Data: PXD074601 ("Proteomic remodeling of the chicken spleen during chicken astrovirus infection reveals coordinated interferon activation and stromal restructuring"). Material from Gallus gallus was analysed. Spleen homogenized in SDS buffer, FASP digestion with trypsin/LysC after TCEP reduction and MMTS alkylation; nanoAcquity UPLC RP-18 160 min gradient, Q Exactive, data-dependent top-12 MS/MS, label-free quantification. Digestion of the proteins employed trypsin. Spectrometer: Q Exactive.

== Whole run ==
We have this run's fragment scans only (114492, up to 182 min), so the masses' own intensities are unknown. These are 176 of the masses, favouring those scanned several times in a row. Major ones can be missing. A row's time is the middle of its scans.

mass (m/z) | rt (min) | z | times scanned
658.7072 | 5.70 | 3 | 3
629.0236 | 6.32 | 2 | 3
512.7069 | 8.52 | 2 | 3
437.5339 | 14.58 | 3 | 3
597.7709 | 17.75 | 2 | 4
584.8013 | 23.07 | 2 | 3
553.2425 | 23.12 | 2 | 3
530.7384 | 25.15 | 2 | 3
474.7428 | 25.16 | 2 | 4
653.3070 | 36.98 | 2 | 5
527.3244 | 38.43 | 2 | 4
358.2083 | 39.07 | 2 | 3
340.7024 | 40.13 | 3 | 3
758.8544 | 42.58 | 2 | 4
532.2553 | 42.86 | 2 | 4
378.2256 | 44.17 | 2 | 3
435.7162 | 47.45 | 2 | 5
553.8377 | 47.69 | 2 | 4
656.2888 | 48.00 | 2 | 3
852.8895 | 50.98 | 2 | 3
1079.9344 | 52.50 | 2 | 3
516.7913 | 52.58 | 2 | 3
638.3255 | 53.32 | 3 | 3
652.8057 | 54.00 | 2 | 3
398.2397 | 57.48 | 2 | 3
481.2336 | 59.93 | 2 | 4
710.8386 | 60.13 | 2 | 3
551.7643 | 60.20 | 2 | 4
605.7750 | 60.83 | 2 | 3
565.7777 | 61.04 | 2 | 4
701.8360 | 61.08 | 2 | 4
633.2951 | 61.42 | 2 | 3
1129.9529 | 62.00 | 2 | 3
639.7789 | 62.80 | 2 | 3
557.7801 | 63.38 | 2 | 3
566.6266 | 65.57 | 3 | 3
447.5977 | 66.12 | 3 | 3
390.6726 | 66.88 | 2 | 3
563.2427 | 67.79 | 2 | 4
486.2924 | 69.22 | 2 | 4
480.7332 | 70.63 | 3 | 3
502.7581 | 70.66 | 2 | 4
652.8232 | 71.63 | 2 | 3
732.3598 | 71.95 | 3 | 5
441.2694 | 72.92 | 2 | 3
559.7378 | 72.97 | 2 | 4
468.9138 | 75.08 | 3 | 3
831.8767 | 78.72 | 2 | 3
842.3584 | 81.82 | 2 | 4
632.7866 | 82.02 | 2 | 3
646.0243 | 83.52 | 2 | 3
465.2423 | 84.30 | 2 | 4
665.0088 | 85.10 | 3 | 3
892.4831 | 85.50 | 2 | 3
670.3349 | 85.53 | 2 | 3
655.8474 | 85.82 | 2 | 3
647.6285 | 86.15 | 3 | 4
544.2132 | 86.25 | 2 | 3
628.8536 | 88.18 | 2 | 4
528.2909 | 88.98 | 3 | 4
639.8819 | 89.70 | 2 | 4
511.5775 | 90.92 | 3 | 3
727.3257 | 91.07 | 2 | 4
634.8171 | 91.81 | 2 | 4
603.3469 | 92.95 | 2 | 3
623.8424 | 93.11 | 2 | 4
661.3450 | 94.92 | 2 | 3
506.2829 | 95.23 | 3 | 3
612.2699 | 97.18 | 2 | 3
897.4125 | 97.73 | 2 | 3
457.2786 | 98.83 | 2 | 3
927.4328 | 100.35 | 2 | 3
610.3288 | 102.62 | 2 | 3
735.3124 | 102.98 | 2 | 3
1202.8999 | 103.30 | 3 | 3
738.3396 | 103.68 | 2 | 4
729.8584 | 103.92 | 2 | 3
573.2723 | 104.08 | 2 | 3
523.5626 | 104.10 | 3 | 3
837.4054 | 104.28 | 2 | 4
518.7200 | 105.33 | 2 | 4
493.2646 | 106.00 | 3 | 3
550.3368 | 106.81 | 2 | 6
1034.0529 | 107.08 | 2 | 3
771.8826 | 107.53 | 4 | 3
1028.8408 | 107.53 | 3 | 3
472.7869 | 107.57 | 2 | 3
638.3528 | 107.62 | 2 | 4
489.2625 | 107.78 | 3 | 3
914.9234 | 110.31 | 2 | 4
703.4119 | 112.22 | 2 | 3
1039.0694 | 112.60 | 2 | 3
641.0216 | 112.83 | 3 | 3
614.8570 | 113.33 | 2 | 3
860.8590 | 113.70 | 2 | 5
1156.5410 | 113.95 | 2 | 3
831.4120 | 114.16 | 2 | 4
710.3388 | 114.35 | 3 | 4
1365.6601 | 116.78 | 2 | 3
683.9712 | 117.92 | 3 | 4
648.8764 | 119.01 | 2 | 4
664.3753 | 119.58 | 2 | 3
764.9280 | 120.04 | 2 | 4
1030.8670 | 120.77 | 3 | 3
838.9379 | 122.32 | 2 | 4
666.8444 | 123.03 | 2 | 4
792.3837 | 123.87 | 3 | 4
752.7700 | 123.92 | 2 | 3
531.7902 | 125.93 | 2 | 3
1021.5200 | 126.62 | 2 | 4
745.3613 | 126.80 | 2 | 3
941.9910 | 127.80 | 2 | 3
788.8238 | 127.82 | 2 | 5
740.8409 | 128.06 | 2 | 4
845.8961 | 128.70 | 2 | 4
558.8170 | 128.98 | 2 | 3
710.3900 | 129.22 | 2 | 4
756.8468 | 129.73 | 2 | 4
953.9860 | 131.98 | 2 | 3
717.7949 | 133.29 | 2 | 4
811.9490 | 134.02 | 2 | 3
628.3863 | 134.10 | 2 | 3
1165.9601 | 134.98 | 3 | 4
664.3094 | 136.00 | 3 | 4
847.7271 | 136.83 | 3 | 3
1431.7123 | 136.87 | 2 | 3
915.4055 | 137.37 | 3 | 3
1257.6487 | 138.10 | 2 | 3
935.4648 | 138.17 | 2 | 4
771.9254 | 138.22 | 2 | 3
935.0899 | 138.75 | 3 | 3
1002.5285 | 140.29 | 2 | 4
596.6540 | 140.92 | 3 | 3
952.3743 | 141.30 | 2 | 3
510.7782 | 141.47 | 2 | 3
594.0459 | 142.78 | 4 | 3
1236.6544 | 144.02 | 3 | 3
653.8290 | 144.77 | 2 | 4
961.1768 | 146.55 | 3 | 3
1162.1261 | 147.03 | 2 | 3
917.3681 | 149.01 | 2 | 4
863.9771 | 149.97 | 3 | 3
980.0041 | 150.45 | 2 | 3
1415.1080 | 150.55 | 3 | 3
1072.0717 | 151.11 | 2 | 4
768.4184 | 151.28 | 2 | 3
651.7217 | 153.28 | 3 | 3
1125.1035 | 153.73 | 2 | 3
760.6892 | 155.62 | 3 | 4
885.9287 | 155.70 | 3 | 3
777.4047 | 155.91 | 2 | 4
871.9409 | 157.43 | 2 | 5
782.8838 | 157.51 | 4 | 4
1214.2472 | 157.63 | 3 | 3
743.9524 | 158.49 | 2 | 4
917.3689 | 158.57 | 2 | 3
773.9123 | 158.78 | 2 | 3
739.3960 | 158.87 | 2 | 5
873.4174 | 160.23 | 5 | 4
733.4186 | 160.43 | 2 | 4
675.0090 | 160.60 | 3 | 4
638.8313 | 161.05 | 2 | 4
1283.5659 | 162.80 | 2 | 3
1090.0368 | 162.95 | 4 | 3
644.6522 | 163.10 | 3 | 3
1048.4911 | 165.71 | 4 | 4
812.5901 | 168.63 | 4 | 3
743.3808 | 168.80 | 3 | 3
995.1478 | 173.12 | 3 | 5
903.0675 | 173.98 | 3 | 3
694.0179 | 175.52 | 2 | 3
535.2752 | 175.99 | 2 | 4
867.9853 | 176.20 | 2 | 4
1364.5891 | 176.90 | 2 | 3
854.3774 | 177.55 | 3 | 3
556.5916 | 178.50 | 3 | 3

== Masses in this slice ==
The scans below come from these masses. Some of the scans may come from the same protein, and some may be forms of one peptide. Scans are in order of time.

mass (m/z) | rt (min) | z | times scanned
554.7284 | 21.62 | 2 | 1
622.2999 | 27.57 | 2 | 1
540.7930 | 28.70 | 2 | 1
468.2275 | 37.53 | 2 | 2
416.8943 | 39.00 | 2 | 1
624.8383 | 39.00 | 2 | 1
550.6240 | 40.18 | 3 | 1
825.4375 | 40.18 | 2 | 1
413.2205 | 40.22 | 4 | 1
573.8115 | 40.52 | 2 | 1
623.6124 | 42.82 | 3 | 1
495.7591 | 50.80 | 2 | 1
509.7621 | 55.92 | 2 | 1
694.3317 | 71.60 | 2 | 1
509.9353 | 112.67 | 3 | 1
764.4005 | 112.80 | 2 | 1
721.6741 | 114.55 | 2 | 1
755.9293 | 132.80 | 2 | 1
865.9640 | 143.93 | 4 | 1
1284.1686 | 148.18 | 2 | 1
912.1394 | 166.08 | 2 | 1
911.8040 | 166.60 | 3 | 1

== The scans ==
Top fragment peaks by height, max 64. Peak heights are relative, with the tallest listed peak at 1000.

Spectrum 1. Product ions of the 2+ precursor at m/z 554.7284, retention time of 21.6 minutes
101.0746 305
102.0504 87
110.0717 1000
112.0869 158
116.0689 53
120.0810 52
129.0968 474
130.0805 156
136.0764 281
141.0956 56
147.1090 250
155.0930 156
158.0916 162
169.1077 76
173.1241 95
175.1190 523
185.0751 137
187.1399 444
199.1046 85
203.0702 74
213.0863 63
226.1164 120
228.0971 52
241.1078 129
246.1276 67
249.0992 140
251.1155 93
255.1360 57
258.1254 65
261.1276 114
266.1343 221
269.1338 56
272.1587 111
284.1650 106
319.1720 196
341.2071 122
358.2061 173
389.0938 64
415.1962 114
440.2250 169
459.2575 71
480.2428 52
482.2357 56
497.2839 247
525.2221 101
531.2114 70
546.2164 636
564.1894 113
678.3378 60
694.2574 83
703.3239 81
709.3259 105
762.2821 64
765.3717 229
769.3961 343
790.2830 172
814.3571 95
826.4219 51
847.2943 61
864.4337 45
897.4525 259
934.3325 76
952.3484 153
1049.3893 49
Rank 1: REEC(+45.99)PEGSR (prob. 0.99)
Fragment ions: {"imm(R-NH3)": 112.0869, "y1-NH3": 158.0916, "y1": 175.1190, "y3": 319.1720, "b3": 415.1962, "p-NH3++": 546.2164, "b4": 564.1894, "y6": 694.2574, "b6": 790.2830, "b7": 847.2943, "b8": 934.3325, "y8": 952.3484}

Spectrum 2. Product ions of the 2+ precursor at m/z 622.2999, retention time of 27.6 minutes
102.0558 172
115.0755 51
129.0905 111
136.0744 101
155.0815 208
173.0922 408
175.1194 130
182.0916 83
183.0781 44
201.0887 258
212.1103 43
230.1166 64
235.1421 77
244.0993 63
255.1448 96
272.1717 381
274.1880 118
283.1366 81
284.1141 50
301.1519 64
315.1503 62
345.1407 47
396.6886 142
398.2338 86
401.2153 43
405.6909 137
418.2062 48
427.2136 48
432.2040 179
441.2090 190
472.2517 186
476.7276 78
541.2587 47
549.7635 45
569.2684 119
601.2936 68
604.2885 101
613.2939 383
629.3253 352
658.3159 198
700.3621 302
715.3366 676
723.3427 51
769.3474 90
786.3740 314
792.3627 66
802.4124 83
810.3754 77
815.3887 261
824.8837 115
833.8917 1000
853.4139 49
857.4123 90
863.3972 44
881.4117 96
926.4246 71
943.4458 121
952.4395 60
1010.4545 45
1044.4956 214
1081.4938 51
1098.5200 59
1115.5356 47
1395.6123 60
Rank 1: QATQDAPEEVR (prob. 0.99)
Fragment ions: {"imm(E)": 102.0558, "y1": 175.1194, "b2-H2O": 182.0916, "b2-NH3": 183.0781, "y2": 274.1880, "b3-H2O": 283.1366, "b3": 301.1519, "int. TQD": 345.1407, "y10-NH3++": 549.7635, "p-H2O++": 613.2939, "y5": 629.3253, "y6": 700.3621, "y7": 815.3887, "y8-NH3": 926.4246, "y8": 943.4458, "y9": 1044.4956, "y10-NH3": 1098.5200, "y10": 1115.5356}

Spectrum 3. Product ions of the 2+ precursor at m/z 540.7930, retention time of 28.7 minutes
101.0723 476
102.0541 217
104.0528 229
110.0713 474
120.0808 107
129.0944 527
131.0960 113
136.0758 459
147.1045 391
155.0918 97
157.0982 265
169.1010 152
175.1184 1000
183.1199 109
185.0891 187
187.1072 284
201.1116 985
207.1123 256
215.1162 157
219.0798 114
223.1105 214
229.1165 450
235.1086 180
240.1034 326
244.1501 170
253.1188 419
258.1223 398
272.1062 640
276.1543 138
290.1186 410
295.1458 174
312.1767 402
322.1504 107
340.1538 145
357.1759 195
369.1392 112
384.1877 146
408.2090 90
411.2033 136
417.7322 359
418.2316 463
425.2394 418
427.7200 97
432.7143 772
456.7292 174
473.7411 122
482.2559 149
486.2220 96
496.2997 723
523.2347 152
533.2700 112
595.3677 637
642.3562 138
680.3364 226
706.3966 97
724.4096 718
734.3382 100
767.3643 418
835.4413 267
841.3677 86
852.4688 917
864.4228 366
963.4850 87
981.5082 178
Rank 1: VEQEVAIHR (prob. 0.99)
Fragment ions: {"imm(Q)": 101.0723, "imm(E)": 102.0541, "imm(H)": 110.0713, "y1": 175.1184, "b2": 229.1165, "y2": 312.1767, "b3-NH3": 340.1538, "b3": 357.1759, "y7-H2O++": 417.7322, "y8-H2O++": 482.2559, "b4": 486.2220, "y4": 496.2997, "y5": 595.3677, "y6-H2O": 706.3966, "y6": 724.4096, "y7-NH3": 835.4413, "y7": 852.4688, "y8": 981.5082}

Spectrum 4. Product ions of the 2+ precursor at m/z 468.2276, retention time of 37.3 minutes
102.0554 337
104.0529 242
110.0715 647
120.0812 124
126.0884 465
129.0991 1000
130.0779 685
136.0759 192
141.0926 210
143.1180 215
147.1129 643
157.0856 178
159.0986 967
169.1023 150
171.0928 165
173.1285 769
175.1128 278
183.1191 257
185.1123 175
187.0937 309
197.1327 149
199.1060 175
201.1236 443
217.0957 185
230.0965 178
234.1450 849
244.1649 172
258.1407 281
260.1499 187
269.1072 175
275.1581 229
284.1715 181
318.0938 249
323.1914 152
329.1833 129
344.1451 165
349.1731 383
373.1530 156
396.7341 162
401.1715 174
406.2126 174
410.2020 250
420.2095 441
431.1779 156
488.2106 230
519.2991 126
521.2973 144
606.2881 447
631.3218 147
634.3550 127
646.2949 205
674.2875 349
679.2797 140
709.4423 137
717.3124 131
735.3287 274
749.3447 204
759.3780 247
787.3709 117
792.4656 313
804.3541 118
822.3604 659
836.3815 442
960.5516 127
Rank 1: LSEWADSK (prob. 0.99)
Fragment ions: {"imm(E)": 102.0554, "y1": 147.1129, "a2": 173.1285, "b2": 201.1236, "y2": 234.1450, "y3": 349.1731, "int. WAD": 373.1530, "y4": 420.2095, "y5": 606.2881, "y6": 735.3287, "y7-H2O": 804.3541, "y7": 822.3604}

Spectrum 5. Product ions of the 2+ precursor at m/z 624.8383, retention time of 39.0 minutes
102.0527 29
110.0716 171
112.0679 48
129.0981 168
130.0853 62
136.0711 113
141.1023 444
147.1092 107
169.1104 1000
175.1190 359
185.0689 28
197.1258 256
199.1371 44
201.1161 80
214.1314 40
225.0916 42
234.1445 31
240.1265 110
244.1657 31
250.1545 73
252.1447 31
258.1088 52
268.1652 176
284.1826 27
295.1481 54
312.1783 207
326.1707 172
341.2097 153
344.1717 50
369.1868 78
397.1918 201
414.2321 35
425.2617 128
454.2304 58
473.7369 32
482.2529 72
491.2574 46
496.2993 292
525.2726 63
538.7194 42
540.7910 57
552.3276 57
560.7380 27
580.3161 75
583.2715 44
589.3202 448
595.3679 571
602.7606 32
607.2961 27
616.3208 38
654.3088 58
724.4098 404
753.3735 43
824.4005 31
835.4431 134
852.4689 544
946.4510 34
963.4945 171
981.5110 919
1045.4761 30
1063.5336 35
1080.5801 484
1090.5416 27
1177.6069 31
Against scan 3, this peptide measures about 168.09 Da heavier. Recurring here: scan 3's y1, y2, y4, y5, y6, y7 and y8. Moved by the same mass: scan 3's b4 to 654.3088 (b6 here).
Rank 1: APVEQEVAIHR (prob. 0.99)
Fragment ions: {"imm(H)": 110.0716, "a2": 141.1023, "y1": 175.1190, "b3-H2O": 250.1545, "int. EQ": 258.1088, "b3": 268.1652, "y2-NH3": 295.1481, "y2": 312.1783, "int. PVE": 326.1707, "y3": 425.2617, "int. PVEQ": 454.2304, "y8-H2O++": 482.2529, "y8++": 491.2574, "y4": 496.2993, "y9++": 540.7910, "y10-H2O++": 580.3161, "int. PVEQE": 583.2715, "y10++": 589.3202, "y5": 595.3679, "p-NH3++": 616.3208, "b6": 654.3088, "y6": 724.4098, "b7": 753.3735, "y7-NH3": 835.4431, "y7": 852.4689, "y8-H2O": 963.4945, "y8": 981.5110, "y9": 1080.5801}

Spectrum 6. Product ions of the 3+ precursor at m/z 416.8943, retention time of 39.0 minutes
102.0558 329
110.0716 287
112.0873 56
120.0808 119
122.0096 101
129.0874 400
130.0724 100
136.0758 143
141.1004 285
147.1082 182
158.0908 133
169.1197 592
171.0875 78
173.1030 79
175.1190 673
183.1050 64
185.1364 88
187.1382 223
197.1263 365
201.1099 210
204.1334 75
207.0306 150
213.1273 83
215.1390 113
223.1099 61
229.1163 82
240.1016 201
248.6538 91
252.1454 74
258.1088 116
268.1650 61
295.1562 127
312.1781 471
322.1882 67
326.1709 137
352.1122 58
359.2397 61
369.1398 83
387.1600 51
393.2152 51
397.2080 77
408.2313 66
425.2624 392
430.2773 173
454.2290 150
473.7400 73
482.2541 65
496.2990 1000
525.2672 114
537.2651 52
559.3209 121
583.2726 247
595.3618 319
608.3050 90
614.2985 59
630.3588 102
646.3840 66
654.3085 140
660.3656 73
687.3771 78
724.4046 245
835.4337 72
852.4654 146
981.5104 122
The same neutral mass as scan 5, at another charge and at about the same time. The peaks in common include that scan's y1, y2, y3, y4, y5, y6, y7 and y8.
Rank 1: APVEQEVAIHR (prob. 0.99)
Fragment ions: {"imm(E)": 102.0558, "imm(H)": 110.0716, "imm(R-NH3)": 112.0873, "a2": 141.1004, "y1-NH3": 158.0908, "y1": 175.1190, "int. PV": 197.1263, "int. VE": 229.1163, "y4++": 248.6538, "int. EQ": 258.1088, "b3": 268.1650, "y2": 312.1781, "int. AIH": 322.1882, "int. PVE": 326.1709, "y10+++": 393.2152, "b4": 397.2080, "y3-NH3": 408.2313, "y3": 425.2624, "int. PVEQ": 454.2290, "y8-H2O++": 482.2541, "y4": 496.2990, "b5": 525.2672, "int. PVEQE": 583.2726, "y5": 595.3618, "b6": 654.3085, "y6": 724.4046, "y7-NH3": 835.4337, "y7": 852.4654, "y8": 981.5104}

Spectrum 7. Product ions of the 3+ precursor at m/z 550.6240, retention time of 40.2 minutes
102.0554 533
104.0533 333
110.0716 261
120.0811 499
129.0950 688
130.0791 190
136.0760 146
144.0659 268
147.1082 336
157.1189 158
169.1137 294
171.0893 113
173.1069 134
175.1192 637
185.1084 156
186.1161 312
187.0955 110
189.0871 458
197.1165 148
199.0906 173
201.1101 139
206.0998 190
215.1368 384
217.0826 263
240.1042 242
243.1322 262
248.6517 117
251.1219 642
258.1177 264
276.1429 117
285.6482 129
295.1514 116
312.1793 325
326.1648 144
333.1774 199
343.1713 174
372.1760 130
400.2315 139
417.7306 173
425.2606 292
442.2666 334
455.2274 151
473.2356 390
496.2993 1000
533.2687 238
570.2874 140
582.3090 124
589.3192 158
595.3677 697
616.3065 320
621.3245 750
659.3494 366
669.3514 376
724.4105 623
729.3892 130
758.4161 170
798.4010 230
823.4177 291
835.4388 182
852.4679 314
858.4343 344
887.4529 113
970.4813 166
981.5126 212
Relative to scan 5, the neutral mass is about 401.19 Da heavier. The peaks in common include scan 5's y2, y3, y4, y5, y6, y7, y8 and y10++. Moved by the same mass: that scan's b3 to 669.3514 (b7 here).
Rank 1: DTGKAPVEQEVAIHR (prob. 0.99)
Fragment ions: {"imm(E)": 102.0554, "imm(H)": 110.0716, "y1": 175.1192, "a2": 189.0871, "b2": 217.0826, "y4++": 248.6517, "b6++": 285.6482, "y2-NH3": 295.1514, "y2": 312.1793, "y7-H2O++": 417.7306, "y3": 425.2606, "b5-H2O": 455.2274, "b5": 473.2356, "y4": 496.2993, "b6": 570.2874, "y10++": 589.3192, "y5": 595.3677, "b7": 669.3514, "y6": 724.4105, "b8": 798.4010, "y7-NH3": 835.4388, "y7": 852.4679, "y8": 981.5126}

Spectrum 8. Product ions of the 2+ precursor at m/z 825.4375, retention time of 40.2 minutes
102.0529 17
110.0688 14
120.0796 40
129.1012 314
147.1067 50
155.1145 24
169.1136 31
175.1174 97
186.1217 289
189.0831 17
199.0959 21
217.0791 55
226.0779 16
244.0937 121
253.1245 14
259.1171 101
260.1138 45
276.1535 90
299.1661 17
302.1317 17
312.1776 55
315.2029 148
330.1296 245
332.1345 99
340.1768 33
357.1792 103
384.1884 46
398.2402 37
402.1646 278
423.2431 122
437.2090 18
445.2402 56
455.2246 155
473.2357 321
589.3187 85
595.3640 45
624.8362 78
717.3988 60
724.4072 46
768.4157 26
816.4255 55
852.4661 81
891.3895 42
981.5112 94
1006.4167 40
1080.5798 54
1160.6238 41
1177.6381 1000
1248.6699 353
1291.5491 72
Same neutral mass as scan 7, at another charge and at about the same time. The peaks in common include scan 7's b5, y1, y2, y5, y6, y7, y8 and y10++.
Rank 1: DTGKAPVEQEVAIHR (prob. 0.99)
Fragment ions: {"imm(H)": 110.0688, "y1": 175.1174, "int. GK": 186.1217, "b2": 217.0791, "y2": 312.1776, "int. VEQ": 357.1792, "b4-H2O": 384.1884, "a5": 445.2402, "b5-H2O": 455.2246, "b5": 473.2357, "y10++": 589.3187, "y5": 595.3640, "y11++": 624.8362, "y13++": 717.3988, "y6": 724.4072, "p-H2O++": 816.4255, "y7": 852.4661, "y8": 981.5112, "y9": 1080.5798, "y10": 1177.6381, "y11": 1248.6699}

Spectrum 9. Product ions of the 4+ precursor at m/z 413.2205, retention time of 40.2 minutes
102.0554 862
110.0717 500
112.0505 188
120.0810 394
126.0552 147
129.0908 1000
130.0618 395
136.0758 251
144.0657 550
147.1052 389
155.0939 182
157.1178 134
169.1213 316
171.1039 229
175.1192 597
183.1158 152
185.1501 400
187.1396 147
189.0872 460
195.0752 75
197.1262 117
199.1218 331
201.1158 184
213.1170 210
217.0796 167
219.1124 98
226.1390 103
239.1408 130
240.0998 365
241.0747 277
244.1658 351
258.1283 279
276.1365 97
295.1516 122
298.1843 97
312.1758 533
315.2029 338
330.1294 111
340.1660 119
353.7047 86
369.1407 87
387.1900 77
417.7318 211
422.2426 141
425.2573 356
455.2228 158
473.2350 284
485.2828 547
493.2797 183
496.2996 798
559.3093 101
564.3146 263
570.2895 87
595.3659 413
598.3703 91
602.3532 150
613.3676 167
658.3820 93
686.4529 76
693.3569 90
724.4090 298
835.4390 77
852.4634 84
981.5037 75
Same neutral mass as scan 7, at another charge and at about the same time. The peaks in common include scan 7's y1, y2, y3, y4, y5, y6, y7 and y8.
Rank 1: DTGKAPVEQEVAIHR (prob. 0.99)
Fragment ions: {"imm(E)": 102.0554, "imm(H)": 110.0717, "y1": 175.1192, "a2": 189.0872, "b2": 217.0796, "y2-NH3": 295.1516, "y5++": 298.1843, "y2": 312.1758, "y6-H2O++": 353.7047, "y7-H2O++": 417.7318, "y3": 425.2573, "b5-H2O": 455.2228, "b5": 473.2350, "y4": 496.2996, "b6": 570.2895, "y5": 595.3659, "y6": 724.4090, "y7-NH3": 835.4390, "y7": 852.4634, "y8": 981.5037}

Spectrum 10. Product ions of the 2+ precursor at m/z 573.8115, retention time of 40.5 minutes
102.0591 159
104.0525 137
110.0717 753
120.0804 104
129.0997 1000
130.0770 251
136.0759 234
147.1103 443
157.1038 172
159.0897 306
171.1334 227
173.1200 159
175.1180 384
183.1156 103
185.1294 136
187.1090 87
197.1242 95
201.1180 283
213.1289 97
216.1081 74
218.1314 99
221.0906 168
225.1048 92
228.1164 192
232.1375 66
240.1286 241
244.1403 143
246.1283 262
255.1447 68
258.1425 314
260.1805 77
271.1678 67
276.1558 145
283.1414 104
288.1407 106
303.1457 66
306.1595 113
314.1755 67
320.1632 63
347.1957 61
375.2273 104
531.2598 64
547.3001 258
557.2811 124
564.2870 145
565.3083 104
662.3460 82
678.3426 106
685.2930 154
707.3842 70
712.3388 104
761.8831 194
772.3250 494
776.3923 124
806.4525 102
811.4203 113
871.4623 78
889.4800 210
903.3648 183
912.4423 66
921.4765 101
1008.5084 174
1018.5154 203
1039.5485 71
Rank 1: KEINTWVEK (prob. 0.99)
Fragment ions: {"y1": 147.1103, "imm(W)": 159.0897, "b2": 258.1425, "y2": 276.1558, "y3": 375.2273, "p-NH3++": 565.3083, "y5": 662.3460, "y6": 776.3923, "b7": 871.4623, "y7": 889.4800, "y8": 1018.5154}

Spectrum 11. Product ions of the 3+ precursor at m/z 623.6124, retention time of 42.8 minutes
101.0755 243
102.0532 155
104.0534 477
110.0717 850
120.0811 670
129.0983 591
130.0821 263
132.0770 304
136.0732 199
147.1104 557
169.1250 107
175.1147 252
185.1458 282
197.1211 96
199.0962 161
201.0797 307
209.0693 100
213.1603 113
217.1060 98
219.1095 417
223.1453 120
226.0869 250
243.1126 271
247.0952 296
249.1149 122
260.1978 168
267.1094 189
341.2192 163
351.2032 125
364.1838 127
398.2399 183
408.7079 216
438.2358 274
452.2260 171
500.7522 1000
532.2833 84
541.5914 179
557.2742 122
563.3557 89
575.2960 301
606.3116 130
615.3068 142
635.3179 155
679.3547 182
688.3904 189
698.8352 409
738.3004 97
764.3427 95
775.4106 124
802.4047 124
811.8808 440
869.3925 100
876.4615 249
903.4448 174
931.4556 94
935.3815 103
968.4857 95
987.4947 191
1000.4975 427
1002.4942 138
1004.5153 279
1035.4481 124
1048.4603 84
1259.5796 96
Rank 1: MDPEHEQAENIHSGFK (prob. 0.99)
Fragment ions: {"imm(M)": 104.0534, "imm(H)": 110.0717, "imm(F)": 120.0811, "y1": 147.1104, "y3": 351.2032, "y4": 438.2358, "int. NIHS": 452.2260, "y14+++": 541.5914, "y5-H2O": 557.2742, "y5": 575.2960, "y6": 688.3904, "y12++": 698.8352, "y7": 802.4047, "y14++": 811.8808, "y15++": 869.3925, "y8": 931.4556, "y9": 1002.4942, "y11": 1259.5796}

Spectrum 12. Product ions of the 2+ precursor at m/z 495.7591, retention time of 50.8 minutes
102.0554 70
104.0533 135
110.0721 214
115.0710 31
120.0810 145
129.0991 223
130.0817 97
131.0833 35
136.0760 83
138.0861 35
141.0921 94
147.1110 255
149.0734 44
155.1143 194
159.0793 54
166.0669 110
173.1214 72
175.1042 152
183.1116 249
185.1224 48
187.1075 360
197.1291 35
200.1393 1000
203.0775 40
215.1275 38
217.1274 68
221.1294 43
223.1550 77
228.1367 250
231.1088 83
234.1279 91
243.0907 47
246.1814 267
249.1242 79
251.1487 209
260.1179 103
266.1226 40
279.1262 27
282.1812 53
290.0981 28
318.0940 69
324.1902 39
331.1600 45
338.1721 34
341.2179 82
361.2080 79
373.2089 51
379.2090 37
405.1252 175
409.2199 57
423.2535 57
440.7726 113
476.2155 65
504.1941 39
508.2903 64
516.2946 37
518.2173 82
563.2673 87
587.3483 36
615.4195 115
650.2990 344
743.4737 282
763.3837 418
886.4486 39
Rank 1: NLLSSDDVK (prob. 0.99)
Fragment ions: {"y1": 147.1110, "a2": 200.1393, "b2": 228.1367, "y2": 246.1814, "int. SSD": 290.0981, "int. SDD": 318.0940, "b3-NH3": 324.1902, "b3": 341.2179, "y3": 361.2080, "int. SSDD": 405.1252, "y5": 563.2673, "y6": 650.2990, "y7": 763.3837}

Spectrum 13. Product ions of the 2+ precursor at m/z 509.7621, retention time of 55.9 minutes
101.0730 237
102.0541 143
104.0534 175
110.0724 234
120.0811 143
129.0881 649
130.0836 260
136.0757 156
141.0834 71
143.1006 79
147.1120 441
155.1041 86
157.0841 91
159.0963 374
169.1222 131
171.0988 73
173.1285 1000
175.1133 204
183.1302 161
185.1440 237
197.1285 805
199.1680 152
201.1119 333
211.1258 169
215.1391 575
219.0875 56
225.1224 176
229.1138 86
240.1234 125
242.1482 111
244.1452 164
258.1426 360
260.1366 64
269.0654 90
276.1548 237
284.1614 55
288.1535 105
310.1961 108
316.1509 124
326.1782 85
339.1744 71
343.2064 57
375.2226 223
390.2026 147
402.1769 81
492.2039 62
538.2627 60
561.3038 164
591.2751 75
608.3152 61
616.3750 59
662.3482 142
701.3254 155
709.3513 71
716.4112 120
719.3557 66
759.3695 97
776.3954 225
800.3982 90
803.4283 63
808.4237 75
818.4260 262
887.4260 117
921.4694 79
Relative to scan 10, the neutral mass is about 128.10 Da lighter. Recurring here: scan 10's y1, y2, y3, y5 and y6.
Rank 1: EINTWVEK (prob. 0.99)
Fragment ions: {"a1": 102.0541, "y1": 147.1120, "a2": 215.1391, "b2-H2O": 225.1224, "y2-H2O": 258.1426, "y2": 276.1548, "y3": 375.2226, "int. NTW": 402.1769, "y4": 561.3038, "y5": 662.3482, "y6-NH3": 759.3695, "y6": 776.3954}

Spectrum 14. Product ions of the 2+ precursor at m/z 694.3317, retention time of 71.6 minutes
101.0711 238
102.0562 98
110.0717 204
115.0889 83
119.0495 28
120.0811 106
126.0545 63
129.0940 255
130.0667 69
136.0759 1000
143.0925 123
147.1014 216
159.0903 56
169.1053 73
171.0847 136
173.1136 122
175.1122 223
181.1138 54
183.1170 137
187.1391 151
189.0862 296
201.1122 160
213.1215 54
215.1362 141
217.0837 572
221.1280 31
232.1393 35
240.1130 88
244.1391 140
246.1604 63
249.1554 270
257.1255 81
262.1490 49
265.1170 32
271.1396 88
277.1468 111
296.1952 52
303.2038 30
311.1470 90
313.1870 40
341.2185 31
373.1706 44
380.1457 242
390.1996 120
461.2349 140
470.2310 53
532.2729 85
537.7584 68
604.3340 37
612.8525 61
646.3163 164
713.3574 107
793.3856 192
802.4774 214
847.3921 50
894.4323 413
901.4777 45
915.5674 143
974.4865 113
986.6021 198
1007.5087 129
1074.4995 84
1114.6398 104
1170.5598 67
Rank 1: SEYLTFNAANEK with an M+1 precursor (prob. 0.99)
Fragment ions: {"imm(E)": 102.0562, "imm(F)": 120.0811, "imm(Y)": 136.0759, "a2": 189.0862, "b2": 217.0837, "int. NAA": 257.1255, "y3-NH3": 373.1706, "b3": 380.1457, "y3": 390.1996, "y4": 461.2349, "y5": 532.2729, "y6": 646.3163, "y7": 793.3856, "y8": 894.4323, "y9": 1007.5087}

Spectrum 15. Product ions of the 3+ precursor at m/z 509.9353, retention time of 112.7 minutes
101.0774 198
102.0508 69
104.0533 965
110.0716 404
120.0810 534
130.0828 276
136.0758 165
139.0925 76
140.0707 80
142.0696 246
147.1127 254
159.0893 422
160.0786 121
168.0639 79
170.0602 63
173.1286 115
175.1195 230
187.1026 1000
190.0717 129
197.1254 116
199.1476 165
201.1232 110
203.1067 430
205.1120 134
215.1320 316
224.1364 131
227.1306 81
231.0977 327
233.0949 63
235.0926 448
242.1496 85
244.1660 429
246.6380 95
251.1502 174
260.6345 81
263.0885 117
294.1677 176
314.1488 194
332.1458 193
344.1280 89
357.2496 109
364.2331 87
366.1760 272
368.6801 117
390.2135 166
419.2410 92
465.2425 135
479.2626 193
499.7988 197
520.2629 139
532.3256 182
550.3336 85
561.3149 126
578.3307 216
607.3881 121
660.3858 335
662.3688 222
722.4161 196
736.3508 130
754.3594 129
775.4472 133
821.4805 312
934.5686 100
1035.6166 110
Rank 1: MMTETLVDLHLPK (prob. 0.99)
Fragment ions: {"imm(M)": 104.0533, "imm(H)": 110.0716, "y1": 147.1127, "a2": 235.0926, "y2": 244.1660, "b2": 263.0885, "int. TET": 332.1458, "y3": 357.2496, "int. LHL": 364.2331, "int. DLH": 366.1760, "int. VDLH": 465.2425, "int. DLHL": 479.2626, "y5": 607.3881, "y6": 722.4161, "y7": 821.4805, "y8": 934.5686, "y9": 1035.6166}

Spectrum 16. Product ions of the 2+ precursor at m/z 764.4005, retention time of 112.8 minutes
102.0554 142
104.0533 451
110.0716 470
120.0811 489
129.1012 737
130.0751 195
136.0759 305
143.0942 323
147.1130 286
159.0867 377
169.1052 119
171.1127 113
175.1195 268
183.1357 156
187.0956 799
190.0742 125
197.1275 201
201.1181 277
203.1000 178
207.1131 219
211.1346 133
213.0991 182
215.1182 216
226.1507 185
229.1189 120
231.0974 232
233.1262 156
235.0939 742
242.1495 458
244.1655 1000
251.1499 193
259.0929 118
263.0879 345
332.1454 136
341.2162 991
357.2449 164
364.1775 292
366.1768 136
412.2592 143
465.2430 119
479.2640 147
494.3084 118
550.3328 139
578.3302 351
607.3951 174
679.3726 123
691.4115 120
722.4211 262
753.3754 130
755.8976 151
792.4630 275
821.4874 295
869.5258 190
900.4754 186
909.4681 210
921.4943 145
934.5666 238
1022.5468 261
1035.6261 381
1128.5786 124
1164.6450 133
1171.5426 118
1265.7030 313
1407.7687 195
The same neutral mass as scan 15, in a different charge state and at about the same time. Recurring here: scan 15's y1, y2, y3, y5, y6, y7, y8 and y9.
Rank 1: MMTETLVDLHLPK (prob. 0.99)
Fragment ions: {"imm(E)": 102.0554, "imm(M)": 104.0533, "imm(H)": 110.0716, "y1-H2O": 129.1012, "y1": 147.1130, "a2": 235.0939, "y2": 244.1655, "b2": 263.0879, "int. TET": 332.1454, "y3": 357.2449, "int. DLH": 366.1768, "int. VDLH": 465.2430, "int. DLHL": 479.2640, "y4": 494.3084, "y5": 607.3951, "y6": 722.4211, "p-NH3++": 755.8976, "y7": 821.4874, "y8": 934.5666, "y9": 1035.6261, "y10": 1164.6450, "b10": 1171.5426, "y11": 1265.7030}

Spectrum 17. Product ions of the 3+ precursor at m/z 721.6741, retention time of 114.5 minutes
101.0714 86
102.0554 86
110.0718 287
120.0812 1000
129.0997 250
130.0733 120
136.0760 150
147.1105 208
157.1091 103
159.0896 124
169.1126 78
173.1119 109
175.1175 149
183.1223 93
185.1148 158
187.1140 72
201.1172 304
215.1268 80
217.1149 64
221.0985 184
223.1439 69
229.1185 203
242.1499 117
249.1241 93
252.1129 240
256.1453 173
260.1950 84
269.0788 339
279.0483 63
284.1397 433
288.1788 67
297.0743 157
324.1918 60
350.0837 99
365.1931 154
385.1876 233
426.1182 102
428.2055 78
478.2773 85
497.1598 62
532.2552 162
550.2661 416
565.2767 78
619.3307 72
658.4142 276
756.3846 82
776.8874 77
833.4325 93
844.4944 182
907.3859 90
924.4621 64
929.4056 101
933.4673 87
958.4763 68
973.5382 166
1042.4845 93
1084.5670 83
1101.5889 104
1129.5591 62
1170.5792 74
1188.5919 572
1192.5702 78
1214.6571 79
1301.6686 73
Rank 1: FC(+45.99)EALGGHLPSFTHTEEIK with an M+1 precursor (prob. 0.99)
Fragment ions: {"imm(E)": 102.0554, "imm(H)": 110.0718, "imm(F)": 120.0812, "y1": 147.1105, "int. ALG": 242.1499, "y2": 260.1950, "a2": 269.0788, "b2": 297.0743, "int. C(+45.99)EA": 350.0837, "int. LGGH": 365.1931, "b3": 426.1182, "b4": 497.1598, "y5": 619.3307, "y6": 756.3846, "y14++": 776.8874, "y15++": 833.4325, "y17-H2O++": 924.4621, "y17++": 933.4673, "y10-H2O": 1170.5792, "y10": 1188.5919, "y11": 1301.6686}

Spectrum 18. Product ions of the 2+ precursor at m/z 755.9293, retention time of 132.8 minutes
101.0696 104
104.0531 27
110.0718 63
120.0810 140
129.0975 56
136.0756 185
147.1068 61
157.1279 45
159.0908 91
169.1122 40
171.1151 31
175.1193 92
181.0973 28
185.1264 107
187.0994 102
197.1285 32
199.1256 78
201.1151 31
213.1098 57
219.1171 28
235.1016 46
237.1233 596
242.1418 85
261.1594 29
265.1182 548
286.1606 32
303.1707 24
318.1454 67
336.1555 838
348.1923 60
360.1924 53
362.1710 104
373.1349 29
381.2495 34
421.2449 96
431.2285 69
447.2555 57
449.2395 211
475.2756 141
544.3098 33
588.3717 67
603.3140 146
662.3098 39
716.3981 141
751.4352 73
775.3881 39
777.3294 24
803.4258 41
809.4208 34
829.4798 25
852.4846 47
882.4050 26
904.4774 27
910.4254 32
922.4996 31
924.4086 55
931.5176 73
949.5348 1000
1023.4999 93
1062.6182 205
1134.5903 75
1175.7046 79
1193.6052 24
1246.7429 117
Rank 1: TYALLPTYLQLSK (prob. 0.99)
Fragment ions: {"imm(Q)": 101.0696, "imm(Y)": 136.0756, "int. AL": 185.1264, "a2": 237.1233, "b2": 265.1182, "b3-H2O": 318.1454, "b3": 336.1555, "int. YAL": 348.1923, "int. PTY": 362.1710, "a4": 421.2449, "b4-H2O": 431.2285, "b4": 449.2395, "y8++": 475.2756, "b5-H2O": 544.3098, "y5": 588.3717, "int. PTYLQ": 603.3140, "int. PTYLQL": 716.3981, "y6": 751.4352, "y7": 852.4846, "y8-H2O": 931.5176, "y8": 949.5348, "y9": 1062.6182, "y10": 1175.7046, "y11": 1246.7429}

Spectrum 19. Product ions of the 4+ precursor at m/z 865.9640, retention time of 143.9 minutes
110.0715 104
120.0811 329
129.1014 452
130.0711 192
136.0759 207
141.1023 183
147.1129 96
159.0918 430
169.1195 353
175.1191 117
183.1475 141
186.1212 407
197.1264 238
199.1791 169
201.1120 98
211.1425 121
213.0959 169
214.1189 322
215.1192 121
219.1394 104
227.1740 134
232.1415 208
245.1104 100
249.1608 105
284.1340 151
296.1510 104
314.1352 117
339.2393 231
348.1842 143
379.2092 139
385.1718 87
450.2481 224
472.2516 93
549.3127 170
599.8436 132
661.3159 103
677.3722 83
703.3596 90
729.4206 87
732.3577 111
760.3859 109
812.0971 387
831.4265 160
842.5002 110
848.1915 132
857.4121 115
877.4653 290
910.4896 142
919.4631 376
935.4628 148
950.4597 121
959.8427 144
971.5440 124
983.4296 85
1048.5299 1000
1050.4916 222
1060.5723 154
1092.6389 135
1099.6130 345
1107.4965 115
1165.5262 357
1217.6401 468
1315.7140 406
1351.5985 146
Rank 1: APDTSLFVPVPLKPVEGAAEEDVGAELTRPLDK (prob. 0.90)
Fragment ions: {"imm(F)": 120.0811, "y1-H2O": 129.1014, "a2": 141.1023, "y1": 147.1129, "y2-NH3": 245.1104, "int. PDT": 314.1352, "int. PLK": 339.2393, "b4": 385.1718, "y11++": 599.8436, "int. PDTSLF": 661.3159, "y6": 729.4206, "b7": 732.3577, "y23+++": 812.0971, "b8": 831.4265, "y7": 842.5002, "y25+++": 877.4653, "y26+++": 910.4896, "y18++": 950.4597, "y8": 971.5440, "y20++": 1048.5299, "y10": 1099.6130, "y23++": 1217.6401, "y25++": 1315.7140}

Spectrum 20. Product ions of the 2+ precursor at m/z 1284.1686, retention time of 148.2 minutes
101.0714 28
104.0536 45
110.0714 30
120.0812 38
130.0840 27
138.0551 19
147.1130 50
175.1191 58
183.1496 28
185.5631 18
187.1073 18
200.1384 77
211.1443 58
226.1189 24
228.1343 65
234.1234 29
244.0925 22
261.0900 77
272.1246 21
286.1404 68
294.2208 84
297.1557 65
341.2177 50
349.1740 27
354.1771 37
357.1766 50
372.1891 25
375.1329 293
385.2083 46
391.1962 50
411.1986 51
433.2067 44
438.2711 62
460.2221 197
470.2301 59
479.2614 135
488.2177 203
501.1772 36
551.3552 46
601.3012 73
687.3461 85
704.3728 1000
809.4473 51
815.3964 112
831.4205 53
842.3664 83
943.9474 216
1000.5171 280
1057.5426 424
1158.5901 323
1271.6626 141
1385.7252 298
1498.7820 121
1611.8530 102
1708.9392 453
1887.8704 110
Rank 1: MENILSGNPLLNLTGPAQPQANFK (prob. 0.99)
Fragment ions: {"imm(Q)": 101.0714, "imm(M)": 104.0536, "imm(F)": 120.0812, "y1-NH3": 130.0840, "y1": 147.1130, "int. PL-CO": 183.1496, "int. NI-CO": 200.1384, "int. PL": 211.1443, "int. QP": 226.1189, "int. NI": 228.1343, "int. EN": 244.0925, "b2": 261.0900, "int. PAQ": 297.1557, "int. NIL": 341.2177, "int. QPQ": 354.1771, "int. ENI": 357.1766, "int. LSGN": 372.1891, "b3": 375.1329, "y3-NH3": 391.1962, "int. PQAN": 411.1986, "int. NPLL": 438.2711, "a4": 460.2221, "y4": 479.2614, "b4": 488.2177, "int. PLLNL": 551.3552, "b5": 601.3012, "y6-NH3": 687.3461, "y6": 704.3728, "b8-NH3": 842.3664, "y9": 1000.5171, "y10": 1057.5426, "y11": 1158.5901, "y12": 1271.6626, "y13": 1385.7252, "y16": 1708.9392}

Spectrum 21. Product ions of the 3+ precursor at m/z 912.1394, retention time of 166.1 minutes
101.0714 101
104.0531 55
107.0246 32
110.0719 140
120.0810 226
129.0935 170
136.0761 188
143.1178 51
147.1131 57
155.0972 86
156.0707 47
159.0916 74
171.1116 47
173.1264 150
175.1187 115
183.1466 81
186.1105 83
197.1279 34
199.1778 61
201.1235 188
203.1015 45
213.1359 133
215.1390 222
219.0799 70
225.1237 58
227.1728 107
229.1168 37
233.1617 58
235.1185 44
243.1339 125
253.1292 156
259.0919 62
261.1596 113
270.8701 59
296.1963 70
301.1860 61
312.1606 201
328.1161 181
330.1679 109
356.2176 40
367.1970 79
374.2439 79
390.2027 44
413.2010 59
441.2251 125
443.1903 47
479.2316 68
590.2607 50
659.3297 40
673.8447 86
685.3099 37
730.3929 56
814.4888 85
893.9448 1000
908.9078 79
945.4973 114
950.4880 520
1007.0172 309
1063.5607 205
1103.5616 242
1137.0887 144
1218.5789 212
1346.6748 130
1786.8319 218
Rank 1: ELSMFILLPDDIKDGTTGLEQLER with an M+1 precursor (prob. 0.99)
Fragment ions: {"imm(Q)": 101.0714, "imm(M)": 104.0531, "imm(F)": 120.0810, "int. GL-CO": 143.1178, "int. GL": 171.1116, "int. LS-CO": 173.1264, "y1": 175.1187, "int. IL-CO": 199.1778, "int. LS": 201.1235, "int. TT": 203.1015, "a2": 215.1390, "int. SM": 219.0799, "b2-H2O": 225.1237, "int. IL": 227.1728, "int. DI": 229.1168, "int. FI-CO": 233.1617, "b2": 243.1339, "int. FI": 261.1596, "b3-H2O": 312.1606, "b3": 330.1679, "int. FIL": 374.2439, "b4-H2O": 443.1903, "int. LSMF": 479.2316, "b5-H2O": 590.2607, "y12++": 673.8447, "y13++": 730.3929, "y16++": 893.9448, "y8": 945.4973, "y17++": 950.4880, "y18++": 1007.0172, "y19++": 1063.5607, "y10": 1103.5616, "y20++": 1137.0887, "y11": 1218.5789, "y12": 1346.6748}

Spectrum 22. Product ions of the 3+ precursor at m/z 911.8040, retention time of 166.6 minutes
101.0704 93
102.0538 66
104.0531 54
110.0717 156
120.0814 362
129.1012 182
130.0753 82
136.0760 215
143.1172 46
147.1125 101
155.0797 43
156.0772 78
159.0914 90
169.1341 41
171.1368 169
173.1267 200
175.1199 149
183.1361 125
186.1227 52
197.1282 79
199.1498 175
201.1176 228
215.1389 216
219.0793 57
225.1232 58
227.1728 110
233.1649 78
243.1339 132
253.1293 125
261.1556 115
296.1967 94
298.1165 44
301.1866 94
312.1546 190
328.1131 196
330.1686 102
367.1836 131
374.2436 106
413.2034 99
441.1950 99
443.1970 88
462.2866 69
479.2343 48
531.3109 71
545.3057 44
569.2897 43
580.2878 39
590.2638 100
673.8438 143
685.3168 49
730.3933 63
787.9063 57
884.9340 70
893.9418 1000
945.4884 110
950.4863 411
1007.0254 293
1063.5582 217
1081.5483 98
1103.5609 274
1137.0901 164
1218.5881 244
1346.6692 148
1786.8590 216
Rank 1: ELSMFILLPDDIKDGTTGLEQLER (prob. 0.99)
Fragment ions: {"imm(Q)": 101.0704, "a1": 102.0538, "imm(M)": 104.0531, "imm(F)": 120.0814, "y1": 175.1199, "a2": 215.1389, "int. SM": 219.0793, "b2-H2O": 225.1232, "int. IL": 227.1728, "b2": 243.1339, "b3-H2O": 312.1546, "int. PDD": 328.1131, "b3": 330.1686, "int. FIL": 374.2436, "int. LPDD": 441.1950, "b4-H2O": 443.1970, "int. LSMF": 479.2343, "y4": 545.3057, "int. PDDIK": 569.2897, "b5-H2O": 590.2638, "y12++": 673.8438, "y13++": 730.3933, "y14++": 787.9063, "y16-H2O++": 884.9340, "y16++": 893.9418, "y8": 945.4884, "y17++": 950.4863, "y18++": 1007.0254, "y19++": 1063.5582, "y10": 1103.5609, "y20++": 1137.0901, "y11": 1218.5881, "y12": 1346.6692, "y16": 1786.8590}

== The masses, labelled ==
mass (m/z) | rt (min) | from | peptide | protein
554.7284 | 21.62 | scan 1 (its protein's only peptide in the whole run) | REEC(+45.99)PEGSR | RAB33A (rests on one peptide)
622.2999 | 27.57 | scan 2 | QATQDAPEEVR | CWC15
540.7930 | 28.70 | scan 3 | VEQEVAIHR | RPS20
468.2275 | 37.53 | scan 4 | LSEWADSK | SERPINB10
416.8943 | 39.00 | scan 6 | APVEQEVAIHR | RPS20
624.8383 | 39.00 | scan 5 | APVEQEVAIHR | RPS20
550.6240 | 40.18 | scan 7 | DTGKAPVEQEVAIHR | RPS20
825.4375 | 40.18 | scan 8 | DTGKAPVEQEVAIHR | RPS20
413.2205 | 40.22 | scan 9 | DTGKAPVEQEVAIHR | RPS20
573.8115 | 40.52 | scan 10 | KEINTWVEK | SERPINB10
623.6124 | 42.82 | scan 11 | MDPEHEQAENIHSGFK | SERPINB10
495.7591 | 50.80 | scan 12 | NLLSSDDVK | SERPINB10
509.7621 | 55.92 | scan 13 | EINTWVEK | SERPINB10
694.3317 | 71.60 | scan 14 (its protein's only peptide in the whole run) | SEYLTFNAANEK with an M+1 precursor | LY75 (rests on one peptide)
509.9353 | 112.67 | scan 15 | MMTETLVDLHLPK | SERPINB10
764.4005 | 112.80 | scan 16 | MMTETLVDLHLPK | SERPINB10
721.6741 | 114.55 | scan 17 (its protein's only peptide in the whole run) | FC(+45.99)EALGGHLPSFTHTEEIK with an M+1 precursor | LY75 (rests on one peptide)
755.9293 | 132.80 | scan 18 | TYALLPTYLQLSK | SERPINB10
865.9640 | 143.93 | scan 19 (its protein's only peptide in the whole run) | APDTSLFVPVPLKPVEGAAEEDVGAELTRPLDK | SUPV3L1 (rests on one peptide)
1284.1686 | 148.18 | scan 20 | MENILSGNPLLNLTGPAQPQANFK | CWC15
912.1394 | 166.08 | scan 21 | ELSMFILLPDDIKDGTTGLEQLER with an M+1 precursor | SERPINB10
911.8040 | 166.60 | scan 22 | ELSMFILLPDDIKDGTTGLEQLER | SERPINB10

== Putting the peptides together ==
- Scans 2 and 20: 2 peptides of CWC15 spliceosome associated protein homolog (CWC15, E1C8V6). These scans cover residues 45-55 and 161-184 of its 230 residues.
- Scans 3, 5, 6, 7, 8 and 9: 3 peptides of Small ribosomal subunit protein uS10 (RPS20, F1NH93). These scans cover residues 5-19 of its 119 residues.
- Scans 4, 10, 11, 12, 13, 15, 16, 18, 21 and 22: 8 peptides of Heterochromatin-associated protein MENT (SERPINB10, O73790). These scans cover residues 84-99, 125-137, 158-166, 174-182, 253-276 and 283-303 of its 410 residues.
- Scans 14 and 17: 2 peptides of Lymphocyte antigen 75 (LY75, A0A8V0ZHS7). These scans cover residues 675-693 and 967-978 of its 1732 residues.